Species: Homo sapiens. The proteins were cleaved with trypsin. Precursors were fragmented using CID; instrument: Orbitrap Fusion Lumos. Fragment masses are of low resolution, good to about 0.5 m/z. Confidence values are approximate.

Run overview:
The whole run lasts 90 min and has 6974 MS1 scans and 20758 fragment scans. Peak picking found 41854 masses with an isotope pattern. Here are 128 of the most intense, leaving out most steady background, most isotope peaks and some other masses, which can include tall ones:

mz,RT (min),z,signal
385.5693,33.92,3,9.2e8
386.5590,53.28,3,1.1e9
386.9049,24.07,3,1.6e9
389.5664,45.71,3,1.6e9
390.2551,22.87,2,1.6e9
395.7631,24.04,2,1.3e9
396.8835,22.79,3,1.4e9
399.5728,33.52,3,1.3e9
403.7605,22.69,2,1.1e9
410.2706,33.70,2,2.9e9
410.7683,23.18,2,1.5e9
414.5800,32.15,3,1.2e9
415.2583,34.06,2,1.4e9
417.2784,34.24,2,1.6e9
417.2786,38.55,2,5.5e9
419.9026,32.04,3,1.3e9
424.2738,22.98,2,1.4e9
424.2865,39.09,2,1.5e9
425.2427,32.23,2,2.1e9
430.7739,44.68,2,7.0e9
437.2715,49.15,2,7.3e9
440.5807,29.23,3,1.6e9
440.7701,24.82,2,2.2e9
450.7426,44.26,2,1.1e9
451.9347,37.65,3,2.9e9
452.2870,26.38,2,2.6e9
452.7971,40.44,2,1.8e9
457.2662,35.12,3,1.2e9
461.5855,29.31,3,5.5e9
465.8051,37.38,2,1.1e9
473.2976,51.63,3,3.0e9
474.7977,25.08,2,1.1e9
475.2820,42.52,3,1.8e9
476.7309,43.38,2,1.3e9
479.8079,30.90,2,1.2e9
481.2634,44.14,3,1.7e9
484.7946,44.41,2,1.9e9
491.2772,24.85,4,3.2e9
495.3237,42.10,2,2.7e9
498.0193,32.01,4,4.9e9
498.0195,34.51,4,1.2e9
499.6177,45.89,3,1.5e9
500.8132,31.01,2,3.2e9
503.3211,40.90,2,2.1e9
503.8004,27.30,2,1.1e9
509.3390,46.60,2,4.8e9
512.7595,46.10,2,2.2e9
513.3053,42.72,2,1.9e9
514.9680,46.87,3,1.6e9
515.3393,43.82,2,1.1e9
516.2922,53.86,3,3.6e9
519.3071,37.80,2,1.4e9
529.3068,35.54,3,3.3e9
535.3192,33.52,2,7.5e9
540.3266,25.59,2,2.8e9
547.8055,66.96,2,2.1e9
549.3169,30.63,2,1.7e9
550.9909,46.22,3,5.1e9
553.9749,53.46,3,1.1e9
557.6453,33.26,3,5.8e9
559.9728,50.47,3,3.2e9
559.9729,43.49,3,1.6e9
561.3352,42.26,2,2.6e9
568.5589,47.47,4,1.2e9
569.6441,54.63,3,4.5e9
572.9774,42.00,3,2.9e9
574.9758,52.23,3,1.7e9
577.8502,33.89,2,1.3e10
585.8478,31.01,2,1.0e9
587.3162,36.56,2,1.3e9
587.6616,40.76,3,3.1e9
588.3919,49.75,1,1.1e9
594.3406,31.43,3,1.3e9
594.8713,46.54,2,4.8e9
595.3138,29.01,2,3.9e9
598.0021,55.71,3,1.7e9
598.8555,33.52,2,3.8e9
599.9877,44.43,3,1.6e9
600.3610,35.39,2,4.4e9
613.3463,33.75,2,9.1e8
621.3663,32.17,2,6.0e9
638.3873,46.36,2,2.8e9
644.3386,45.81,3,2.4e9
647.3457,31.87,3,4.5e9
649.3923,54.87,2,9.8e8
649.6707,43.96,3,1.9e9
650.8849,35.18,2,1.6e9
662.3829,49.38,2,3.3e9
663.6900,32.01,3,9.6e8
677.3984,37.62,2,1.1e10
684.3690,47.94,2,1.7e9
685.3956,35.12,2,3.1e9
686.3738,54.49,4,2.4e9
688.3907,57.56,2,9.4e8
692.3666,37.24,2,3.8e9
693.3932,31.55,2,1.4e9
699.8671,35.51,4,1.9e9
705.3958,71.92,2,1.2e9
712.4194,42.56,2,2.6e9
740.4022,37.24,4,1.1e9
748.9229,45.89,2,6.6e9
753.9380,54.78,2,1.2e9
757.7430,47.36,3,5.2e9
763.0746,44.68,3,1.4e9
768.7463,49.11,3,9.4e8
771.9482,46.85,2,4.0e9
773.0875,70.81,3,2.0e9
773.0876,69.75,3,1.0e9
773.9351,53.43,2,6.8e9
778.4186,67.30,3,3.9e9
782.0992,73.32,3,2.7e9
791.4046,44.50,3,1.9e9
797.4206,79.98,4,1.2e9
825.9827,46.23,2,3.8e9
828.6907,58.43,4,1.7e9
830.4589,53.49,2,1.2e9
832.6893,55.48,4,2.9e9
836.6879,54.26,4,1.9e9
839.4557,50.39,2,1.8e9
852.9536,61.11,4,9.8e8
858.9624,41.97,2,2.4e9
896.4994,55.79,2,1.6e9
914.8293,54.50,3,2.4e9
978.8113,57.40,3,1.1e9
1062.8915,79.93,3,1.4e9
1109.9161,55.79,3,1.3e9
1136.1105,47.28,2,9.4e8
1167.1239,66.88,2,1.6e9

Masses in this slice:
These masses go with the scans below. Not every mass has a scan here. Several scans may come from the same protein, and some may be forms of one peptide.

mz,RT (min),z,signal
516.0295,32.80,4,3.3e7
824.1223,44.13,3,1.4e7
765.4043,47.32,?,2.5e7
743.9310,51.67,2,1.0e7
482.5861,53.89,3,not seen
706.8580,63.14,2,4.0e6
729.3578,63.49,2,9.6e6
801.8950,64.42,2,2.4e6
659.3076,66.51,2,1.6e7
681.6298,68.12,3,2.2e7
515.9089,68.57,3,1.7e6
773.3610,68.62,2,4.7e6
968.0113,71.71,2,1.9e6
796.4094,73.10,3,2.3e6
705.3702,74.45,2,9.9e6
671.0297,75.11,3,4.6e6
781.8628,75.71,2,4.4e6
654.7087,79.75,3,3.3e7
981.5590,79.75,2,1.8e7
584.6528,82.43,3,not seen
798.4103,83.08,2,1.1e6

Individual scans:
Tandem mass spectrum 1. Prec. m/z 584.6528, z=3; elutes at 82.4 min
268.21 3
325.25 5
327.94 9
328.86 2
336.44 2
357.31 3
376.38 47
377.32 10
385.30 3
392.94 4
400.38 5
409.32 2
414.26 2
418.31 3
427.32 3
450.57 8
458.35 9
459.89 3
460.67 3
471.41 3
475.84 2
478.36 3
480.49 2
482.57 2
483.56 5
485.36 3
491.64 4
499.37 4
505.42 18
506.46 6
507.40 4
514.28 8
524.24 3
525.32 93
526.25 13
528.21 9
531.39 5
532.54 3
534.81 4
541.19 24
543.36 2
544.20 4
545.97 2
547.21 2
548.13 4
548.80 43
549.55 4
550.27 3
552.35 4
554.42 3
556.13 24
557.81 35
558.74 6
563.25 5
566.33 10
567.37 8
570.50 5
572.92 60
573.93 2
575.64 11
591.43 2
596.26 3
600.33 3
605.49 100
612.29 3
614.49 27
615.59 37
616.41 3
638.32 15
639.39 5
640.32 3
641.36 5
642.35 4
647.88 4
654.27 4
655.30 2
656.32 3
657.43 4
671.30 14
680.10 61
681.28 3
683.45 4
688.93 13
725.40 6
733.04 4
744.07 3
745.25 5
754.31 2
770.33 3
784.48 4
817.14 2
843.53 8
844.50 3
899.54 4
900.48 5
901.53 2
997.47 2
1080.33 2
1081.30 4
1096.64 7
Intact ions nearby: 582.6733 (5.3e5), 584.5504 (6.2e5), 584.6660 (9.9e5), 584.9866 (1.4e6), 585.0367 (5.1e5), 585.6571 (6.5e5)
Possible sequences:
1. (+229.16)-ELAQLDQSIC(+45.99)K(+229.16) 99%
Source protein: Divergent protein kinase domain 2A (DIPK2A, Q8NDZ4)
Annotated peaks: 376.38 is y(1), 377.32 is y(1) M+1, 505.42 is b(7)-H2O²⁺, 514.28 is b(7)²⁺, 525.32 is y(2), 526.25 is y(2) M+1, 541.19 is y(7)²⁺, 543.36 is b(3), 548.80 is b(8)-H2O²⁺, 557.81 is b(8)²⁺, 605.49 is y(8)²⁺, 614.49 is b(9)²⁺, 638.32 is y(3), 639.39 is y(3) M+1, 671.30 is b(4), 680.10 is b(10)-H2O²⁺, 725.40 is y(4), 784.48 is b(5), 899.54 is b(6)

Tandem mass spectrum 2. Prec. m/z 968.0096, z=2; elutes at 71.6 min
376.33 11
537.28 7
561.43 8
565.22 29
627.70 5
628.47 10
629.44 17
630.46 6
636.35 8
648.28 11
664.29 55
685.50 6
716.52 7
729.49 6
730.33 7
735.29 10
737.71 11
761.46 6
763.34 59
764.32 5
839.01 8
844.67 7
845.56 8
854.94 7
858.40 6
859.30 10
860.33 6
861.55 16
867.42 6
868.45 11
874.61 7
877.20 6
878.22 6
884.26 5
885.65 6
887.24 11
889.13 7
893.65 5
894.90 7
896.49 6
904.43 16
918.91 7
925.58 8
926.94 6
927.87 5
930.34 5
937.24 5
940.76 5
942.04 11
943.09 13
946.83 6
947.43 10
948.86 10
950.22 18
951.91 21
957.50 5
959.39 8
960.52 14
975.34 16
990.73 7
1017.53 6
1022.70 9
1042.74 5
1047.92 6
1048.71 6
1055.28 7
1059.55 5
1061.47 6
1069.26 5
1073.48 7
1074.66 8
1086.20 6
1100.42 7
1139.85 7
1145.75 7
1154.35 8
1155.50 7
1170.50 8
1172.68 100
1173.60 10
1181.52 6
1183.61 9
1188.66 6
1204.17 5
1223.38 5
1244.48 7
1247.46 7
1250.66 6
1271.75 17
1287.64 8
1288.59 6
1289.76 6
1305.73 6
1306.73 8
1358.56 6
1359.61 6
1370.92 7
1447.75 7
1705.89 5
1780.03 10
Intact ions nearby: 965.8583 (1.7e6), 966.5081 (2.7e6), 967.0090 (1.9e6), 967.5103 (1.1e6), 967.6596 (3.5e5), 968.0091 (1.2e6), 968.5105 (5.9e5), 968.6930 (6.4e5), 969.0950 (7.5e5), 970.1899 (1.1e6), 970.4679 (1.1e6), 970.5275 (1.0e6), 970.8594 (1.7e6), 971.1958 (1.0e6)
Possible sequences:
1. (+229.16)-GC(+45.99)EVVPDVNVSGQK(+229.16) 99%
Source protein: Fermitin family homolog 3 (FERMT3, Q86UX7)
Annotated peaks: 376.33 is y(1), 537.28 is a(3), 561.43 is y(3), 565.22 is b(3), 648.28 is y(4), 664.29 is b(4), 729.49 is y(5)-H2O, 730.33 is y(5)-NH3, 735.29 is a(5), 763.34 is b(5), 764.32 is b(5) M+1, 861.55 is y(6), 947.43 is a(7), 957.50 is b(7)-H2O, 960.52 is y(7), 975.34 is b(7), 1170.50 is b(9)-H2O, 1172.68 is y(9), 1173.60 is y(9) M+1, 1188.66 is b(9), 1271.75 is y(10), 1287.64 is b(10), 1288.59 is b(10) M+1

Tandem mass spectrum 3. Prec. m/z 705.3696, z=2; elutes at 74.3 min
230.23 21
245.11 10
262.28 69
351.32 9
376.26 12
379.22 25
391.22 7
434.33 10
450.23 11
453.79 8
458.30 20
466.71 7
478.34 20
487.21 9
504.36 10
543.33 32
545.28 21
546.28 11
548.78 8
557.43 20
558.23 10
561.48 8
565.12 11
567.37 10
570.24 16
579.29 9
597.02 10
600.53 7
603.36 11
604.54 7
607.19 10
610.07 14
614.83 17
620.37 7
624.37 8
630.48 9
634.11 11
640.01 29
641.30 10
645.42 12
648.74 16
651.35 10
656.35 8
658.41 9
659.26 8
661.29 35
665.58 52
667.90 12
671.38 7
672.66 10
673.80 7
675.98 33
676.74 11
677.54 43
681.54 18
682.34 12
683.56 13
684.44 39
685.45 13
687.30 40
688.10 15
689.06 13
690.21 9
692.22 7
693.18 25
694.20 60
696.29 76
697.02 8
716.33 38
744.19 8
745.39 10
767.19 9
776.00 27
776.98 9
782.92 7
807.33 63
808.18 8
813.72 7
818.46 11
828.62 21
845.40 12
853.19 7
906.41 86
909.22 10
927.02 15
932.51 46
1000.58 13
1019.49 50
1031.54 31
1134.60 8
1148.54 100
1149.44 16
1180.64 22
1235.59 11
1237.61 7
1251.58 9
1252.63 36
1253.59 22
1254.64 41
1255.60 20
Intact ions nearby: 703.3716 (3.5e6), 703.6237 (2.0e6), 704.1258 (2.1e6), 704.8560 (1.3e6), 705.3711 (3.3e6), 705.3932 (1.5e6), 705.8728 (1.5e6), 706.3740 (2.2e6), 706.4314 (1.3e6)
Possible sequences:
1. (+229.16)-C(+45.99)VSELVIESR 99%
Source protein: Nuclear pore complex protein Nup93 (NUP93, Q8N1F7)
Annotated peaks: 245.11 is y(2)-NH3, 262.28 is y(2), 379.22 is b(1), 391.22 is y(3), 450.23 is a(2), 466.71 is y(8)²⁺, 487.21 is y(4)-NH3, 504.36 is y(4), 565.12 is b(3), 603.36 is y(5), 694.20 is b(4), 696.29 is parent-H2O²⁺, 716.33 is y(6), 807.33 is b(5), 808.18 is b(5) M+1, 845.40 is y(7), 906.41 is b(6), 932.51 is y(8), 1019.49 is b(7), 1031.54 is y(9), 1148.54 is b(8), 1149.44 is b(8) M+1, 1235.59 is b(9)

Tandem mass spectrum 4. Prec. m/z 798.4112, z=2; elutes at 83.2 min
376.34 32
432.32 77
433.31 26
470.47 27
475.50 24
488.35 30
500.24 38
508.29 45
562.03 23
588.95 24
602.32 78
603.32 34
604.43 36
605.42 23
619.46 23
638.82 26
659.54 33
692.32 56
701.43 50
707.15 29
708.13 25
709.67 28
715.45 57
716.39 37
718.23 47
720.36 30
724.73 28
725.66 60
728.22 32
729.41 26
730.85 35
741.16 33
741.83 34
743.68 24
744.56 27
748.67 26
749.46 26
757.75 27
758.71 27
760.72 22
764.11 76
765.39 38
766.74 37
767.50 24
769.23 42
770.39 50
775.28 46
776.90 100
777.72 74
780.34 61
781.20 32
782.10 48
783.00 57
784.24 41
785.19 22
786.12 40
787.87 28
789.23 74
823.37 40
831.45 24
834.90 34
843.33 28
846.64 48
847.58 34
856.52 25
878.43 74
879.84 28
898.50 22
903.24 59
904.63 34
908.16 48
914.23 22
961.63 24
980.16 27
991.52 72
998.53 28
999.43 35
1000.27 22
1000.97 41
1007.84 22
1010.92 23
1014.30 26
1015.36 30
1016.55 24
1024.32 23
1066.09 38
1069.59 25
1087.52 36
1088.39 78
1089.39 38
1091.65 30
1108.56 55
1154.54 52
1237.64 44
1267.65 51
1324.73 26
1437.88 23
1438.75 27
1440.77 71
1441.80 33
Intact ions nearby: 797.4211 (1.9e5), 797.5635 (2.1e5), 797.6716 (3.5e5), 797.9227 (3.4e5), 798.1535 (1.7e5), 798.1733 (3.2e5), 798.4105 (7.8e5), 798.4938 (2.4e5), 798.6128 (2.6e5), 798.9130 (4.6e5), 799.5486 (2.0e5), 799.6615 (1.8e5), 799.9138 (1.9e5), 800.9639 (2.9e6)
Possible sequences:
1. (+229.16)-EEQC(+45.99)ILYLGPR 99%
Source protein: Peptidyl-prolyl cis-trans isomerase FKBP5 (FKBP5, Q13451)
Annotated peaks: 488.35 is b(2), 619.46 is y(10)²⁺, 765.39 is b(4), 789.23 is parent-H2O²⁺, 831.45 is y(7), 878.43 is b(5), 991.52 is b(6), 1108.56 is y(9), 1154.54 is b(7), 1237.64 is y(10), 1267.65 is b(8), 1324.73 is b(9)

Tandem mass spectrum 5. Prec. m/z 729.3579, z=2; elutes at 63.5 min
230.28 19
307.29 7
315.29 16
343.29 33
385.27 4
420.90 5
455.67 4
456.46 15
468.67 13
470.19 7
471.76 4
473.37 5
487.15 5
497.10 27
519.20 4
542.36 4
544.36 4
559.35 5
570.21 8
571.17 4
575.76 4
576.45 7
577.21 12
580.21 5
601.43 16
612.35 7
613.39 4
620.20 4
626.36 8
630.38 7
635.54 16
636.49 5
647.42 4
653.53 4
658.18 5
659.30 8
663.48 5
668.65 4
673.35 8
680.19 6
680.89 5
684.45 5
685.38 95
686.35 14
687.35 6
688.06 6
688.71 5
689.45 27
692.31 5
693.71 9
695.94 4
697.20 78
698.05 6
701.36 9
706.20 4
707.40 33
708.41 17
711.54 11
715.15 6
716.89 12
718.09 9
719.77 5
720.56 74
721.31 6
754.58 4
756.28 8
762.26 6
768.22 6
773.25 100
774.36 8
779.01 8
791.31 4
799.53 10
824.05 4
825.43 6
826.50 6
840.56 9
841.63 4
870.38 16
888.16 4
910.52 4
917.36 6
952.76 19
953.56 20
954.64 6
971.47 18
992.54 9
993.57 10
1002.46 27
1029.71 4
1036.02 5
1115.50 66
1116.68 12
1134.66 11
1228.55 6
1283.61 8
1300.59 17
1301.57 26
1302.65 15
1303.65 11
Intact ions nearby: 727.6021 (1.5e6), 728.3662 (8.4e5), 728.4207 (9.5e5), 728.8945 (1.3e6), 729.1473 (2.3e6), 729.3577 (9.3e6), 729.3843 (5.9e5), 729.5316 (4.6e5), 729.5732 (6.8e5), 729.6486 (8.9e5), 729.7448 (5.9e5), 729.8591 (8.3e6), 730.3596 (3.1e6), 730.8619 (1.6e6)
Possible sequences:
1. (+229.16)-IINDNATYC(+45.99)R 99%
Source protein: Nucleolar protein 56 (NOP56, O00567)
Annotated peaks: 315.29 is a(1), 343.29 is b(1), 456.46 is b(2), 470.19 is y(3)-NH3, 487.15 is y(3), 542.36 is a(3), 570.21 is b(3) or y(4)-H2O, 659.30 is y(5), 685.38 is b(4), 686.35 is b(4) M+1, 720.56 is parent-H2O²⁺, 756.28 is y(6)-NH3, 773.25 is y(6), 774.36 is y(6) M+1, 799.53 is b(5), 870.38 is b(6) or y(7)-H2O, 953.56 is b(7)-H2O, 971.47 is b(7), 1002.46 is y(8), 1115.50 is y(9), 1134.66 is b(8), 1283.61 is b(9)

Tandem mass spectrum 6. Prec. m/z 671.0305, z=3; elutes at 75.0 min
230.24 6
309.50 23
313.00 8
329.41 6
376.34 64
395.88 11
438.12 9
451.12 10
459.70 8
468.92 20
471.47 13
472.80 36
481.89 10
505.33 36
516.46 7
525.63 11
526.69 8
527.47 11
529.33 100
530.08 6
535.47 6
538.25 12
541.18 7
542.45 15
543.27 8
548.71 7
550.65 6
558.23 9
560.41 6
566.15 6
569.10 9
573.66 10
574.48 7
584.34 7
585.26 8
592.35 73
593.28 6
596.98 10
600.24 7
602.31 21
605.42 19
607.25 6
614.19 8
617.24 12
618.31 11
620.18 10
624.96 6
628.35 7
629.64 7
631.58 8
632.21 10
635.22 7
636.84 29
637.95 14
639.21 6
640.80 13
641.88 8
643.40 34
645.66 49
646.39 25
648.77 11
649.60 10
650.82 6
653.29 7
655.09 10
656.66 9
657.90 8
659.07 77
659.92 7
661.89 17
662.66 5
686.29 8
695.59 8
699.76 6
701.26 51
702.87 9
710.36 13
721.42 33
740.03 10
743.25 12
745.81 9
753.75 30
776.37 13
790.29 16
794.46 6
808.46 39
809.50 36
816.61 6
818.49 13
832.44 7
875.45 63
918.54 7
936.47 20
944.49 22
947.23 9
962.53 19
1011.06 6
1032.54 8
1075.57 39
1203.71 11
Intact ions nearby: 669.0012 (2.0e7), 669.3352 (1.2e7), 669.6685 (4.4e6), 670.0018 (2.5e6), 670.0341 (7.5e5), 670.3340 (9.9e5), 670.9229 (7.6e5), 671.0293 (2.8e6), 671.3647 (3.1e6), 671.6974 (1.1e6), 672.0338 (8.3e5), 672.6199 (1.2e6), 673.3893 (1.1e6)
Possible sequences:
1. (+229.16)-NFGDLVSIQSESEK(+229.16) 99%
Source protein: Macrophage mannose receptor 1 (MRC1, P22897)
Annotated peaks: 376.34 is y(1), 468.92 is y(6)²⁺, 472.80 is b(7)-H2O²⁺, 481.89 is b(7)²⁺, 505.33 is y(2), 525.63 is y(7)²⁺, 529.33 is b(8)-H2O²⁺, 538.25 is b(8)²⁺, 569.10 is y(8)²⁺, 592.35 is y(3), 593.28 is y(3) M+1, 602.31 is b(9)²⁺, 636.84 is b(10)-H2O²⁺, 645.66 is b(10)²⁺, 710.36 is b(11)²⁺, 721.42 is y(4), 753.75 is b(12)²⁺, 776.37 is b(5), 808.46 is y(5), 818.49 is b(13)²⁺, 875.45 is b(6), 918.54 is y(6)-H2O, 936.47 is y(6), 944.49 is b(7)-H2O, 962.53 is b(7), 1032.54 is y(7)-NH3, 1075.57 is b(8), 1203.71 is b(9)

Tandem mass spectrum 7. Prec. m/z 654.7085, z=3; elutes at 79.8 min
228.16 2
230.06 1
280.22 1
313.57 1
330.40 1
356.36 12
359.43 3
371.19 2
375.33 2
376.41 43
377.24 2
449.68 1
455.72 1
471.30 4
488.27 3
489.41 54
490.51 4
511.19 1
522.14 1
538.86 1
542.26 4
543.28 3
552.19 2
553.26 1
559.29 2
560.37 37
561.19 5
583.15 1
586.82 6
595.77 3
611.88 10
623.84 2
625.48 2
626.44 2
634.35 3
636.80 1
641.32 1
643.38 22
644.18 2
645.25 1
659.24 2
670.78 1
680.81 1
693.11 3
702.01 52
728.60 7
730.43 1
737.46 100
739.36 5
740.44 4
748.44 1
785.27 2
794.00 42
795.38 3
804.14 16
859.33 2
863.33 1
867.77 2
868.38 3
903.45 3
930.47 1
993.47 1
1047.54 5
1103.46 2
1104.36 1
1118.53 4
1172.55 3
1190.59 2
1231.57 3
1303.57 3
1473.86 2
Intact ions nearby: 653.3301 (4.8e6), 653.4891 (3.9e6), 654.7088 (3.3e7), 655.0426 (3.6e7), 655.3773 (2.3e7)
Possible sequences:
1. NLQPASEYTVSLVAIK(+229.16) 99%
Source protein: Fibronectin (FN1, P02751)
Annotated peaks: 228.16 is b(2), 356.36 is b(3), 359.43 is y(1)-NH3, 376.41 is y(1), 377.24 is y(1) M+1, 489.41 is y(2), 490.51 is y(2) M+1, 560.37 is y(3), 561.19 is y(3) M+1, 586.82 is b(11)-H2O²⁺, 595.77 is b(11)²⁺, 611.88 is y(9)²⁺, 643.38 is b(12)-H2O²⁺, 693.11 is b(13)-H2O²⁺, 702.01 is b(13)²⁺, 728.60 is b(14)-H2O²⁺, 737.46 is b(14)²⁺, 794.00 is b(15)²⁺, 804.14 is y(13)²⁺, 868.38 is y(14)²⁺, 903.45 is b(8), 1172.55 is b(11)-H2O, 1190.59 is b(11), 1303.57 is b(12)

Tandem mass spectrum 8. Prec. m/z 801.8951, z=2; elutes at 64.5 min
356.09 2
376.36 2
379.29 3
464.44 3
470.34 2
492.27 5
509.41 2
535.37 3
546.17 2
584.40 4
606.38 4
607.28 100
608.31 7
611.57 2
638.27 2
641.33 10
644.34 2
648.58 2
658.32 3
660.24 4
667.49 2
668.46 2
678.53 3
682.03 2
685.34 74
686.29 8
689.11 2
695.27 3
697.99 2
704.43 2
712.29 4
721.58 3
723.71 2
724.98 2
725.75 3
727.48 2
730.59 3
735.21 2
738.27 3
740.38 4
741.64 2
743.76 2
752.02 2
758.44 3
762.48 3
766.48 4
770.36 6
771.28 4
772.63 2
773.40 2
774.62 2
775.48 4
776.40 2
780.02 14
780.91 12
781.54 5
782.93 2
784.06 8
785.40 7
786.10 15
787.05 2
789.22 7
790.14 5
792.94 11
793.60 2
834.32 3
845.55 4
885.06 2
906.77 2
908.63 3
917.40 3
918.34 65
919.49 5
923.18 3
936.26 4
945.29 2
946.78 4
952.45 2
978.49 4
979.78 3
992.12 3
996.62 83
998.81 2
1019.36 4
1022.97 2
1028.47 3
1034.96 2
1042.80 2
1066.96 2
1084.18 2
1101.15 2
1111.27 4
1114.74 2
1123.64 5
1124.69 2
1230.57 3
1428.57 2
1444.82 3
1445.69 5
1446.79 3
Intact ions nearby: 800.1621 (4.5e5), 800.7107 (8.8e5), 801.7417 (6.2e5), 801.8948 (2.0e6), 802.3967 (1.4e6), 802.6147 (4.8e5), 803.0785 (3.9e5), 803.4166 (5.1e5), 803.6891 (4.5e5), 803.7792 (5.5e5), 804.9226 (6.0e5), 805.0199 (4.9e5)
Possible sequences:
1. (+229.16)-C(+45.99)LDPVDTPNPTR 99%
Source protein: Antileukoproteinase (SLPI, P03973)
Annotated peaks: 379.29 is b(1), 492.27 is b(2), 584.40 is y(5), 607.28 is b(3), 608.31 is b(3) M+1, 685.34 is y(6), 704.43 is b(4), 775.48 is a(5), 785.40 is b(5)-H2O, 792.94 is parent-H2O²⁺, 918.34 is b(6), 919.49 is b(6) M+1, 978.49 is y(9)-H2O, 996.62 is y(9), 1019.36 is b(7), 1230.57 is b(9)

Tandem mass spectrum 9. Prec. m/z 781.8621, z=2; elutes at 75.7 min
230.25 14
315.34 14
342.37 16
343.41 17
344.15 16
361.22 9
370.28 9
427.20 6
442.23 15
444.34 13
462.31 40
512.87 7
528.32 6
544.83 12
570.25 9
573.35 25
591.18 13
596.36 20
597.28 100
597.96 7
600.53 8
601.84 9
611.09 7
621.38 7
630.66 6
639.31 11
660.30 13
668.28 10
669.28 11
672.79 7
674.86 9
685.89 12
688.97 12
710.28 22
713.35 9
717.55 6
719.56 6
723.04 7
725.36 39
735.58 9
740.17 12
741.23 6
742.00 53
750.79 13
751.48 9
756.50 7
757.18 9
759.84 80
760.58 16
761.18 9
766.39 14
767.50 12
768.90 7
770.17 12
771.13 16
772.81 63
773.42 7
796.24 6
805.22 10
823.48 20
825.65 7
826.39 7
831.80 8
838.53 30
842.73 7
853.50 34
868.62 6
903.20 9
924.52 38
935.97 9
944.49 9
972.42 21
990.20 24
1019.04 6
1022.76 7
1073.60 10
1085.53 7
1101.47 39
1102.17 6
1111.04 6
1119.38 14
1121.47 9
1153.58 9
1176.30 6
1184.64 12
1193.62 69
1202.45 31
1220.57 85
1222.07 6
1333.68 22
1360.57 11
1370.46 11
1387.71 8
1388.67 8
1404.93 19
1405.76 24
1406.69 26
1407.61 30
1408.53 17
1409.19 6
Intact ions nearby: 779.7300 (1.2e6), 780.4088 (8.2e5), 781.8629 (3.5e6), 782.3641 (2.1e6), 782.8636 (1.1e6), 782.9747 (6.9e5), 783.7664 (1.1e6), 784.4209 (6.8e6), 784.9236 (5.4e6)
Possible sequences:
1. (+229.16)-LTESYC(+45.99)ETWR 99%
Source protein: Collagen alpha-1(XVIII) chain (COL18A1, P39060)
Annotated peaks: 315.34 is a(1), 343.41 is b(1), 344.15 is y(2)-NH3, 361.22 is y(2), 444.34 is b(2), 462.31 is y(3), 573.35 is b(3), 591.18 is y(4), 660.30 is b(4), 740.17 is y(5), 741.23 is y(5) M+1, 772.81 is parent-H2O²⁺, 823.48 is b(5), 903.20 is y(6), 972.42 is b(6), 990.20 is y(7), 1101.47 is b(7), 1119.38 is y(8), 1184.64 is b(8)-H2O, 1202.45 is b(8), 1220.57 is y(9), 1370.46 is b(9)-H2O, 1388.67 is b(9)

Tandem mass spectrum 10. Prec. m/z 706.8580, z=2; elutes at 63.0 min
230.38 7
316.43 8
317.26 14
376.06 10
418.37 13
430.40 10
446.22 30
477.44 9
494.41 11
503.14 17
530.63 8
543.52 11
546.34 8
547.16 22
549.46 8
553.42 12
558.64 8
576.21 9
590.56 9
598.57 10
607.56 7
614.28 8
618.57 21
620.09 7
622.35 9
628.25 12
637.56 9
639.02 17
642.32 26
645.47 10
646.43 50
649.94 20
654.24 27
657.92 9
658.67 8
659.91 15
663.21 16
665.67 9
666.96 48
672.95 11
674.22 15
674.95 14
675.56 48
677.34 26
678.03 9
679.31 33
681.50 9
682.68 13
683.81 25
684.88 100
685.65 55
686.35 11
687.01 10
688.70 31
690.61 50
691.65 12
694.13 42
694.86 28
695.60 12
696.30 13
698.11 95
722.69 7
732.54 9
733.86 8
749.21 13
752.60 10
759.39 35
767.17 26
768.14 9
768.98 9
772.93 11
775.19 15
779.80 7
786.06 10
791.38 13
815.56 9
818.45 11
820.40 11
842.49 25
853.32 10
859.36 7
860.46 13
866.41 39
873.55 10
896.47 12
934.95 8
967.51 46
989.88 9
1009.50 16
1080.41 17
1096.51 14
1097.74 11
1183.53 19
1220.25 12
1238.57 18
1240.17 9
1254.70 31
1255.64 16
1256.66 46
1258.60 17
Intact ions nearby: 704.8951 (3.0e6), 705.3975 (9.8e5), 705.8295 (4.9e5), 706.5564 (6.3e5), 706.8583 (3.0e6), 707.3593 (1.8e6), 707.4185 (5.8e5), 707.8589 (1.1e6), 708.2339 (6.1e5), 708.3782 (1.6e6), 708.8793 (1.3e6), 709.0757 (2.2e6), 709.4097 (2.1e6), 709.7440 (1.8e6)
Possible sequences:
1. (+229.16)-SETVLTC(+45.99)ATGR 99%
Source protein: Integrin alpha-3 (ITGA3, P26006)
Annotated peaks: 317.26 is b(1), 446.22 is b(2), 547.16 is b(3), 628.25 is b(4)-H2O, 646.43 is b(4), 654.24 is y(6), 698.11 is parent-H2O²⁺, 759.39 is b(5), 842.49 is b(6)-H2O, 860.46 is b(6), 866.41 is y(8), 967.51 is y(9), 1009.50 is b(7), 1080.41 is b(8), 1096.51 is y(10), 1238.57 is b(10)

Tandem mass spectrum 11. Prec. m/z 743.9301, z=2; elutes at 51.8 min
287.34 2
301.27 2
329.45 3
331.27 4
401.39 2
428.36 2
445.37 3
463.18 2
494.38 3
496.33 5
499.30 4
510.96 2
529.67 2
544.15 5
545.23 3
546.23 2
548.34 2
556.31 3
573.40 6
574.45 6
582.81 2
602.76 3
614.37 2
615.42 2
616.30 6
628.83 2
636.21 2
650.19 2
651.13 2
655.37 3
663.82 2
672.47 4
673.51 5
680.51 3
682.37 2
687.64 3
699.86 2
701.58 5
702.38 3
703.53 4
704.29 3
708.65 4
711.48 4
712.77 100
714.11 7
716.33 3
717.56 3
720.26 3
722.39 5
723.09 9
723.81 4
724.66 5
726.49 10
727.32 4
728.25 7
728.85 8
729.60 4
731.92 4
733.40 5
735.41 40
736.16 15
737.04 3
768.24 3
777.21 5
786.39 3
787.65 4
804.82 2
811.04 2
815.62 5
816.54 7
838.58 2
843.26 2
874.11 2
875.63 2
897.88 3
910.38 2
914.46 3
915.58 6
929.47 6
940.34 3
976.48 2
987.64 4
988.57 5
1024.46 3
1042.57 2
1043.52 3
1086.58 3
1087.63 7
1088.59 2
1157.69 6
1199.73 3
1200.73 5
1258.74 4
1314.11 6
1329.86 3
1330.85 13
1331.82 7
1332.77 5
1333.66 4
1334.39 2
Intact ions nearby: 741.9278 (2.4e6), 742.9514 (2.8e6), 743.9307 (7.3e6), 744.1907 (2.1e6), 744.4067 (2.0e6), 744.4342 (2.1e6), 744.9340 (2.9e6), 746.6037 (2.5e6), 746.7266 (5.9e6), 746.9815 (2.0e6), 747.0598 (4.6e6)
Possible sequences:
1. (+229.16)-TNQVNSGGVLLR 99%
Source protein: Complement C1q subcomponent subunit C (C1QC, P02747)
Annotated peaks: 331.27 is b(1), 401.39 is y(3), 428.36 is b(2)-NH3, 445.37 is b(2), 556.31 is b(3)-NH3, 573.40 is b(3), 614.37 is y(6), 655.37 is b(4)-NH3, 672.47 is b(4), 735.41 is parent-H2O²⁺, 786.39 is b(5), 815.62 is y(8), 914.46 is y(9), 987.64 is b(8), 1086.58 is b(9), 1199.73 is b(10)

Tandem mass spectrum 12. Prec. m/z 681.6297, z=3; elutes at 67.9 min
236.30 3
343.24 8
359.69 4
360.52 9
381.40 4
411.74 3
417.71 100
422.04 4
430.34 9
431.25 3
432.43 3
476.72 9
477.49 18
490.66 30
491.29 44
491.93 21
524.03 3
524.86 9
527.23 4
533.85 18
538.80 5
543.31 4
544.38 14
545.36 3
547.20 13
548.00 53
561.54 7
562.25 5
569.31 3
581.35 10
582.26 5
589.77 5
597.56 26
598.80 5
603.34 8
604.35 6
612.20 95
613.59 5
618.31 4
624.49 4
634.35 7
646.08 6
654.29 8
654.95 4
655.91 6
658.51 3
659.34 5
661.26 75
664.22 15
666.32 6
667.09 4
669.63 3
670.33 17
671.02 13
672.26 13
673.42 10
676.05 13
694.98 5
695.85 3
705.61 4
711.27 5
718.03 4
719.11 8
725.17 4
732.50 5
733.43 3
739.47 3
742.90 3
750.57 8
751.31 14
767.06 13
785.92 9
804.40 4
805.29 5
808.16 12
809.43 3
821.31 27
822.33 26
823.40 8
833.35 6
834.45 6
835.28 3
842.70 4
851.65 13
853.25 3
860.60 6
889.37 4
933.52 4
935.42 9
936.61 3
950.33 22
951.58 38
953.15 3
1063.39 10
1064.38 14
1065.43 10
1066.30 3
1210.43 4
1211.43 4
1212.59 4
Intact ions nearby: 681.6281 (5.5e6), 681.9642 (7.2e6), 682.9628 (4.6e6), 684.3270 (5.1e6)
Possible sequences:
1. (+229.16)-TTC(+45.99)HDFLEC(+45.99)QNSPAR 99%
Source protein: Fibulin-2 (FBLN2, P98095)
Annotated peaks: 343.24 is y(3), 430.34 is y(4), 431.25 is y(4) M+1, 490.66 is b(6)²⁺, 544.38 is y(5), 545.36 is y(5) M+1, 547.20 is b(7)²⁺, 581.35 is b(3), 582.26 is b(3) M+1, 612.20 is b(8)²⁺, 654.29 is y(6)-H2O or y(11)-H2O²⁺, 672.26 is y(6), 750.57 is b(10)²⁺, 821.31 is y(7), 833.35 is b(5), 950.33 is y(8), 1063.39 is y(9), 1210.43 is y(10)

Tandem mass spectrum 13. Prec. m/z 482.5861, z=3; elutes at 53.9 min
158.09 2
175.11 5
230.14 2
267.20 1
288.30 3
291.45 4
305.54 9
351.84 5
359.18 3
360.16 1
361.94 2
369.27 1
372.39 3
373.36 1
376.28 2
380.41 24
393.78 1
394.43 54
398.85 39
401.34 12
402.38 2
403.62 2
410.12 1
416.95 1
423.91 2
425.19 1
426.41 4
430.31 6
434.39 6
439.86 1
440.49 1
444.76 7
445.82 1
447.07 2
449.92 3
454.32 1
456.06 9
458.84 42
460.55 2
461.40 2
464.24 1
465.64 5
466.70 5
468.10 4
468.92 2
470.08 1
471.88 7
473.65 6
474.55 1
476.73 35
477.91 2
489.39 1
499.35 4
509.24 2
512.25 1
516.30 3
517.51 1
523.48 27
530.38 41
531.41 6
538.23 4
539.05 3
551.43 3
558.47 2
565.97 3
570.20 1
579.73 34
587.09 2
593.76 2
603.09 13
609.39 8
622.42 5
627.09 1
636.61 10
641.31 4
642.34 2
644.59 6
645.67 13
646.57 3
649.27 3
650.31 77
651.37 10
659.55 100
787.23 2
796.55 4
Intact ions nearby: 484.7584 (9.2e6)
Possible sequences:
1. (+229.16)-TVC(+45.99)AHEELLR 99%
Source protein: Microfibrillar-associated protein 2 (MFAP2, P55001)
Annotated peaks: 175.11 is y(1), 288.30 is y(2), 394.43 is b(5)²⁺, 398.85 is y(6)²⁺, 401.34 is y(3), 430.31 is b(2), 434.39 is y(7)²⁺, 458.84 is b(6)²⁺, 476.73 is parent-H2O³⁺, 523.48 is b(7)²⁺, 530.38 is y(4), 531.41 is y(4) M+1, 558.47 is y(9)²⁺, 579.73 is b(8)²⁺, 636.61 is b(9)²⁺, 650.31 is b(4), 651.37 is b(4) M+1, 659.55 is y(5), 796.55 is y(6)

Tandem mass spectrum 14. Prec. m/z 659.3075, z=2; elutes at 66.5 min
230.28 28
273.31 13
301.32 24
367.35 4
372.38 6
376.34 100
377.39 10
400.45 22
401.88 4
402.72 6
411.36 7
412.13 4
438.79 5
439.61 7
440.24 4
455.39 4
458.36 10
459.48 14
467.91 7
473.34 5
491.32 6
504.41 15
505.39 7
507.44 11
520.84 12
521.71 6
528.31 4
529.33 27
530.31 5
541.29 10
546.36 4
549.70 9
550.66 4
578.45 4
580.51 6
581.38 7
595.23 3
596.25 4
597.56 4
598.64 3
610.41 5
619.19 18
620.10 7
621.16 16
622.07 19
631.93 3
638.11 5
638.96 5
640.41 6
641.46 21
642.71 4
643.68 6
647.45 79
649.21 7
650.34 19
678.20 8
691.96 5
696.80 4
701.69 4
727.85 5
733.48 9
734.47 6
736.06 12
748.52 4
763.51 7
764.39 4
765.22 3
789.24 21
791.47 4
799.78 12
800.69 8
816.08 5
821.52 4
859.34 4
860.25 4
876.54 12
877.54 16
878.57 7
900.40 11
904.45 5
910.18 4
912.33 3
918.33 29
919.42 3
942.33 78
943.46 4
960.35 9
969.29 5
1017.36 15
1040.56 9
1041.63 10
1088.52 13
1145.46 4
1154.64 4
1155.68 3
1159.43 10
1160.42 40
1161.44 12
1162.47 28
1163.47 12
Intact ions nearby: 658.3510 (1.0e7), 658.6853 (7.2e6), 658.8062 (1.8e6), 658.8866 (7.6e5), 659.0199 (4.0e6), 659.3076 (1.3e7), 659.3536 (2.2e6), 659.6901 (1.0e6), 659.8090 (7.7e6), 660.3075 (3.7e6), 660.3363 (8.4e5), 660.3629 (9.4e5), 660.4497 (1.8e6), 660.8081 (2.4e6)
Possible sequences:
1. (+229.16)-AVEC(+45.99)C(+45.99)DK(+229.16) 98%
Source protein: Peptidyl-prolyl cis-trans isomerase FKBP5 (FKBP5, Q13451)
Annotated peaks: 273.31 is a(1), 301.32 is b(1), 372.38 is a(2), 376.34 is y(1), 377.39 is y(1) M+1, 400.45 is b(2), 473.34 is y(2)-H2O, 491.32 is y(2), 529.33 is b(3), 530.31 is b(3) M+1, 640.41 is y(3), 650.34 is parent-H2O²⁺, 678.20 is b(4), 789.24 is y(4), 900.40 is y(5)-H2O, 918.33 is y(5), 919.42 is y(5) M+1, 942.33 is b(6), 943.46 is b(6) M+1, 1017.36 is y(6)

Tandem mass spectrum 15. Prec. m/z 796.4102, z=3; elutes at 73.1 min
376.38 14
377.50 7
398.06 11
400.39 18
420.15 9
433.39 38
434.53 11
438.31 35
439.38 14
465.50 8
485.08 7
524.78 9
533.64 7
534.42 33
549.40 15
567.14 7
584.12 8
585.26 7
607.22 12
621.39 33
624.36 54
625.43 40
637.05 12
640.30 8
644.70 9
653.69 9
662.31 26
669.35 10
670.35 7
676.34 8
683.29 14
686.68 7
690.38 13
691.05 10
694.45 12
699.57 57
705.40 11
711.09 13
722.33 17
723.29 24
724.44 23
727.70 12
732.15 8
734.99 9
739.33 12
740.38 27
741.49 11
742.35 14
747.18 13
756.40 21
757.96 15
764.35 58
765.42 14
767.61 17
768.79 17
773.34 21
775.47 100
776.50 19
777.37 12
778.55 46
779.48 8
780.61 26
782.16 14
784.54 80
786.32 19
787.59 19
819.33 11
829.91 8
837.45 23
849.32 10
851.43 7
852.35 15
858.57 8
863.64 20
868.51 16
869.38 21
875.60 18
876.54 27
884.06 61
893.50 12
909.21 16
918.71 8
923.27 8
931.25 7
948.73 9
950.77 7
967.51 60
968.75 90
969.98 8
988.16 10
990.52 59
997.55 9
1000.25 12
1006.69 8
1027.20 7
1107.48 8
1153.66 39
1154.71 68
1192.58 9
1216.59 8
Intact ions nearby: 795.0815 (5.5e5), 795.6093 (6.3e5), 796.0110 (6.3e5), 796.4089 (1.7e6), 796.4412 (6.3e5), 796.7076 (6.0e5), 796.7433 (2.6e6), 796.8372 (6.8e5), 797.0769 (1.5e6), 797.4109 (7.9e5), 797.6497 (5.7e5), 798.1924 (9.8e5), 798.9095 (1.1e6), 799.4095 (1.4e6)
Possible sequences:
1. (+229.16)-FN(+0.98)AVLTNPQGDYDTSTGK(+229.16) 90%
Source protein: Complement C1q subcomponent subunit C (C1QC, P02747)
Annotated peaks: 376.38 is y(1), 433.39 is y(2), 434.53 is y(2) M+1, 534.42 is y(3), 621.39 is y(4), 637.05 is b(10)²⁺, 662.31 is b(4), 694.45 is b(11)²⁺, 699.57 is y(11)²⁺, 705.40 is y(5)-NH3, 722.33 is y(5), 756.40 is y(12)²⁺, 775.47 is b(5), 776.50 is b(5) M+1, 837.45 is y(6), 858.57 is b(6)-H2O, 863.64 is y(14)²⁺, 876.54 is b(6), 884.06 is b(14)²⁺, 948.73 is y(16)²⁺, 990.52 is b(7), 1006.69 is b(17)²⁺

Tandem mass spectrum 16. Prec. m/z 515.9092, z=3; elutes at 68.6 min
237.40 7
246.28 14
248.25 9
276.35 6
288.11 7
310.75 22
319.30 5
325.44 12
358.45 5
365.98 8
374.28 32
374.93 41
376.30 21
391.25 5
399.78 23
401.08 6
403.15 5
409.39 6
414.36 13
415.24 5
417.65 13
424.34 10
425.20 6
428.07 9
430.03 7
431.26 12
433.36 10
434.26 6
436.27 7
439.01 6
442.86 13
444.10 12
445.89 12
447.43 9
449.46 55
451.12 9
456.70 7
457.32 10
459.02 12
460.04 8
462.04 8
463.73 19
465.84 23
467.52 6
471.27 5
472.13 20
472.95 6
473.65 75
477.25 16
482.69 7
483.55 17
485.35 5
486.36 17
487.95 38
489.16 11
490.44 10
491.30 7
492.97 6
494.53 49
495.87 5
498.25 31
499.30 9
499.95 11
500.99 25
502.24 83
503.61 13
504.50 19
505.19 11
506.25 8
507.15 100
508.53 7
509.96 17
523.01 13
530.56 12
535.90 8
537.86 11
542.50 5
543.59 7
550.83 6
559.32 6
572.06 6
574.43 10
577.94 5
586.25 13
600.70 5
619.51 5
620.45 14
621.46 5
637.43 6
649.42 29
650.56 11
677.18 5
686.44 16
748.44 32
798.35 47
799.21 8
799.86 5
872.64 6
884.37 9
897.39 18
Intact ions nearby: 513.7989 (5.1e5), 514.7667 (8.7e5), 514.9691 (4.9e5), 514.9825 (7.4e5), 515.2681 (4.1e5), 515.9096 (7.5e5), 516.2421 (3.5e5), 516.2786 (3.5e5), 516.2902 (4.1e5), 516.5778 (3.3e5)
Possible sequences:
1. (+229.16)-GADFQC(+45.99)FQQAR 99%
Source protein: Collagen alpha-1(XVIII) chain (COL18A1, P39060)
Annotated peaks: 246.28 is y(2), 325.44 is y(5)²⁺, 374.28 is y(3), 374.93 is b(5)²⁺, 399.78 is y(6)²⁺, 449.46 is b(6)²⁺, 463.73 is y(7)²⁺, 502.24 is y(4), 509.96 is parent-H2O³⁺, 523.01 is b(7)²⁺, 620.45 is b(4), 621.46 is b(4) M+1, 649.42 is y(5), 650.56 is y(5) M+1, 686.44 is b(10)²⁺, 748.44 is b(5), 798.35 is y(6), 799.21 is y(6) M+1, 897.39 is b(6)

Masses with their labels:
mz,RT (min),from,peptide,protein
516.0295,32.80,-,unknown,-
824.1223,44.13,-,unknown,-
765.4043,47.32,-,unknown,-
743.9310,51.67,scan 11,(+229.16)-TNQVNSGGVLLR,C1QC
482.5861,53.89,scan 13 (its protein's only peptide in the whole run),(+229.16)-TVC(+45.99)AHEELLR,MFAP2 (rests on one peptide)
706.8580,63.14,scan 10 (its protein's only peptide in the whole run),(+229.16)-SETVLTC(+45.99)ATGR,ITGA3 (rests on one peptide)
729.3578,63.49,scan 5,(+229.16)-IINDNATYC(+45.99)R,NOP56
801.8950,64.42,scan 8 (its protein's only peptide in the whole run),(+229.16)-C(+45.99)LDPVDTPNPTR,SLPI (rests on one peptide)
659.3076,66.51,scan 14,(+229.16)-AVEC(+45.99)C(+45.99)DK(+229.16),FKBP5
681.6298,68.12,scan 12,(+229.16)-TTC(+45.99)HDFLEC(+45.99)QNSPAR,FBLN2
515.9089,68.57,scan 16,(+229.16)-GADFQC(+45.99)FQQAR,COL18A1
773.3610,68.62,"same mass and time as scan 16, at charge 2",(+229.16)-GADFQC(+45.99)FQQAR,COL18A1
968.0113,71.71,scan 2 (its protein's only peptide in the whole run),(+229.16)-GC(+45.99)EVVPDVNVSGQK(+229.16),FERMT3 (rests on one peptide)
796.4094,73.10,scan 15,(+229.16)-FN(+0.98)AVLTNPQGDYDTSTGK(+229.16),C1QC
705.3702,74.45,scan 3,(+229.16)-C(+45.99)VSELVIESR,NUP93
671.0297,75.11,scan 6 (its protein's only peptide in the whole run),(+229.16)-NFGDLVSIQSESEK(+229.16),MRC1 (rests on one peptide)
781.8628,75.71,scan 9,(+229.16)-LTESYC(+45.99)ETWR,COL18A1
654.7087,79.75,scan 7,NLQPASEYTVSLVAIK(+229.16),FN1
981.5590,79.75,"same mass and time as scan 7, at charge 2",NLQPASEYTVSLVAIK(+229.16),FN1
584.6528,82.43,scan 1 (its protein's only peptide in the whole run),(+229.16)-ELAQLDQSIC(+45.99)K(+229.16),DIPK2A (rests on one peptide)
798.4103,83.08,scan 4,(+229.16)-EEQC(+45.99)ILYLGPR,FKBP5

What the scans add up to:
- Scans 4 and 14: 2 peptides of Peptidyl-prolyl cis-trans isomerase FKBP5 (FKBP5, Q13451). These scans cover residues 212-222 and 336-342 of its 457 residues.
- Scans 9 and 16: 2 peptides of Collagen alpha-1(XVIII) chain (COL18A1, P39060). These scans cover residues 1599-1609 and 1701-1710 of its 1754 residues.
- Scans 11 and 15: 2 peptides of Complement C1q subcomponent subunit C (C1QC, P02747). These scans cover residues 140-157 and 199-210 of its 245 residues.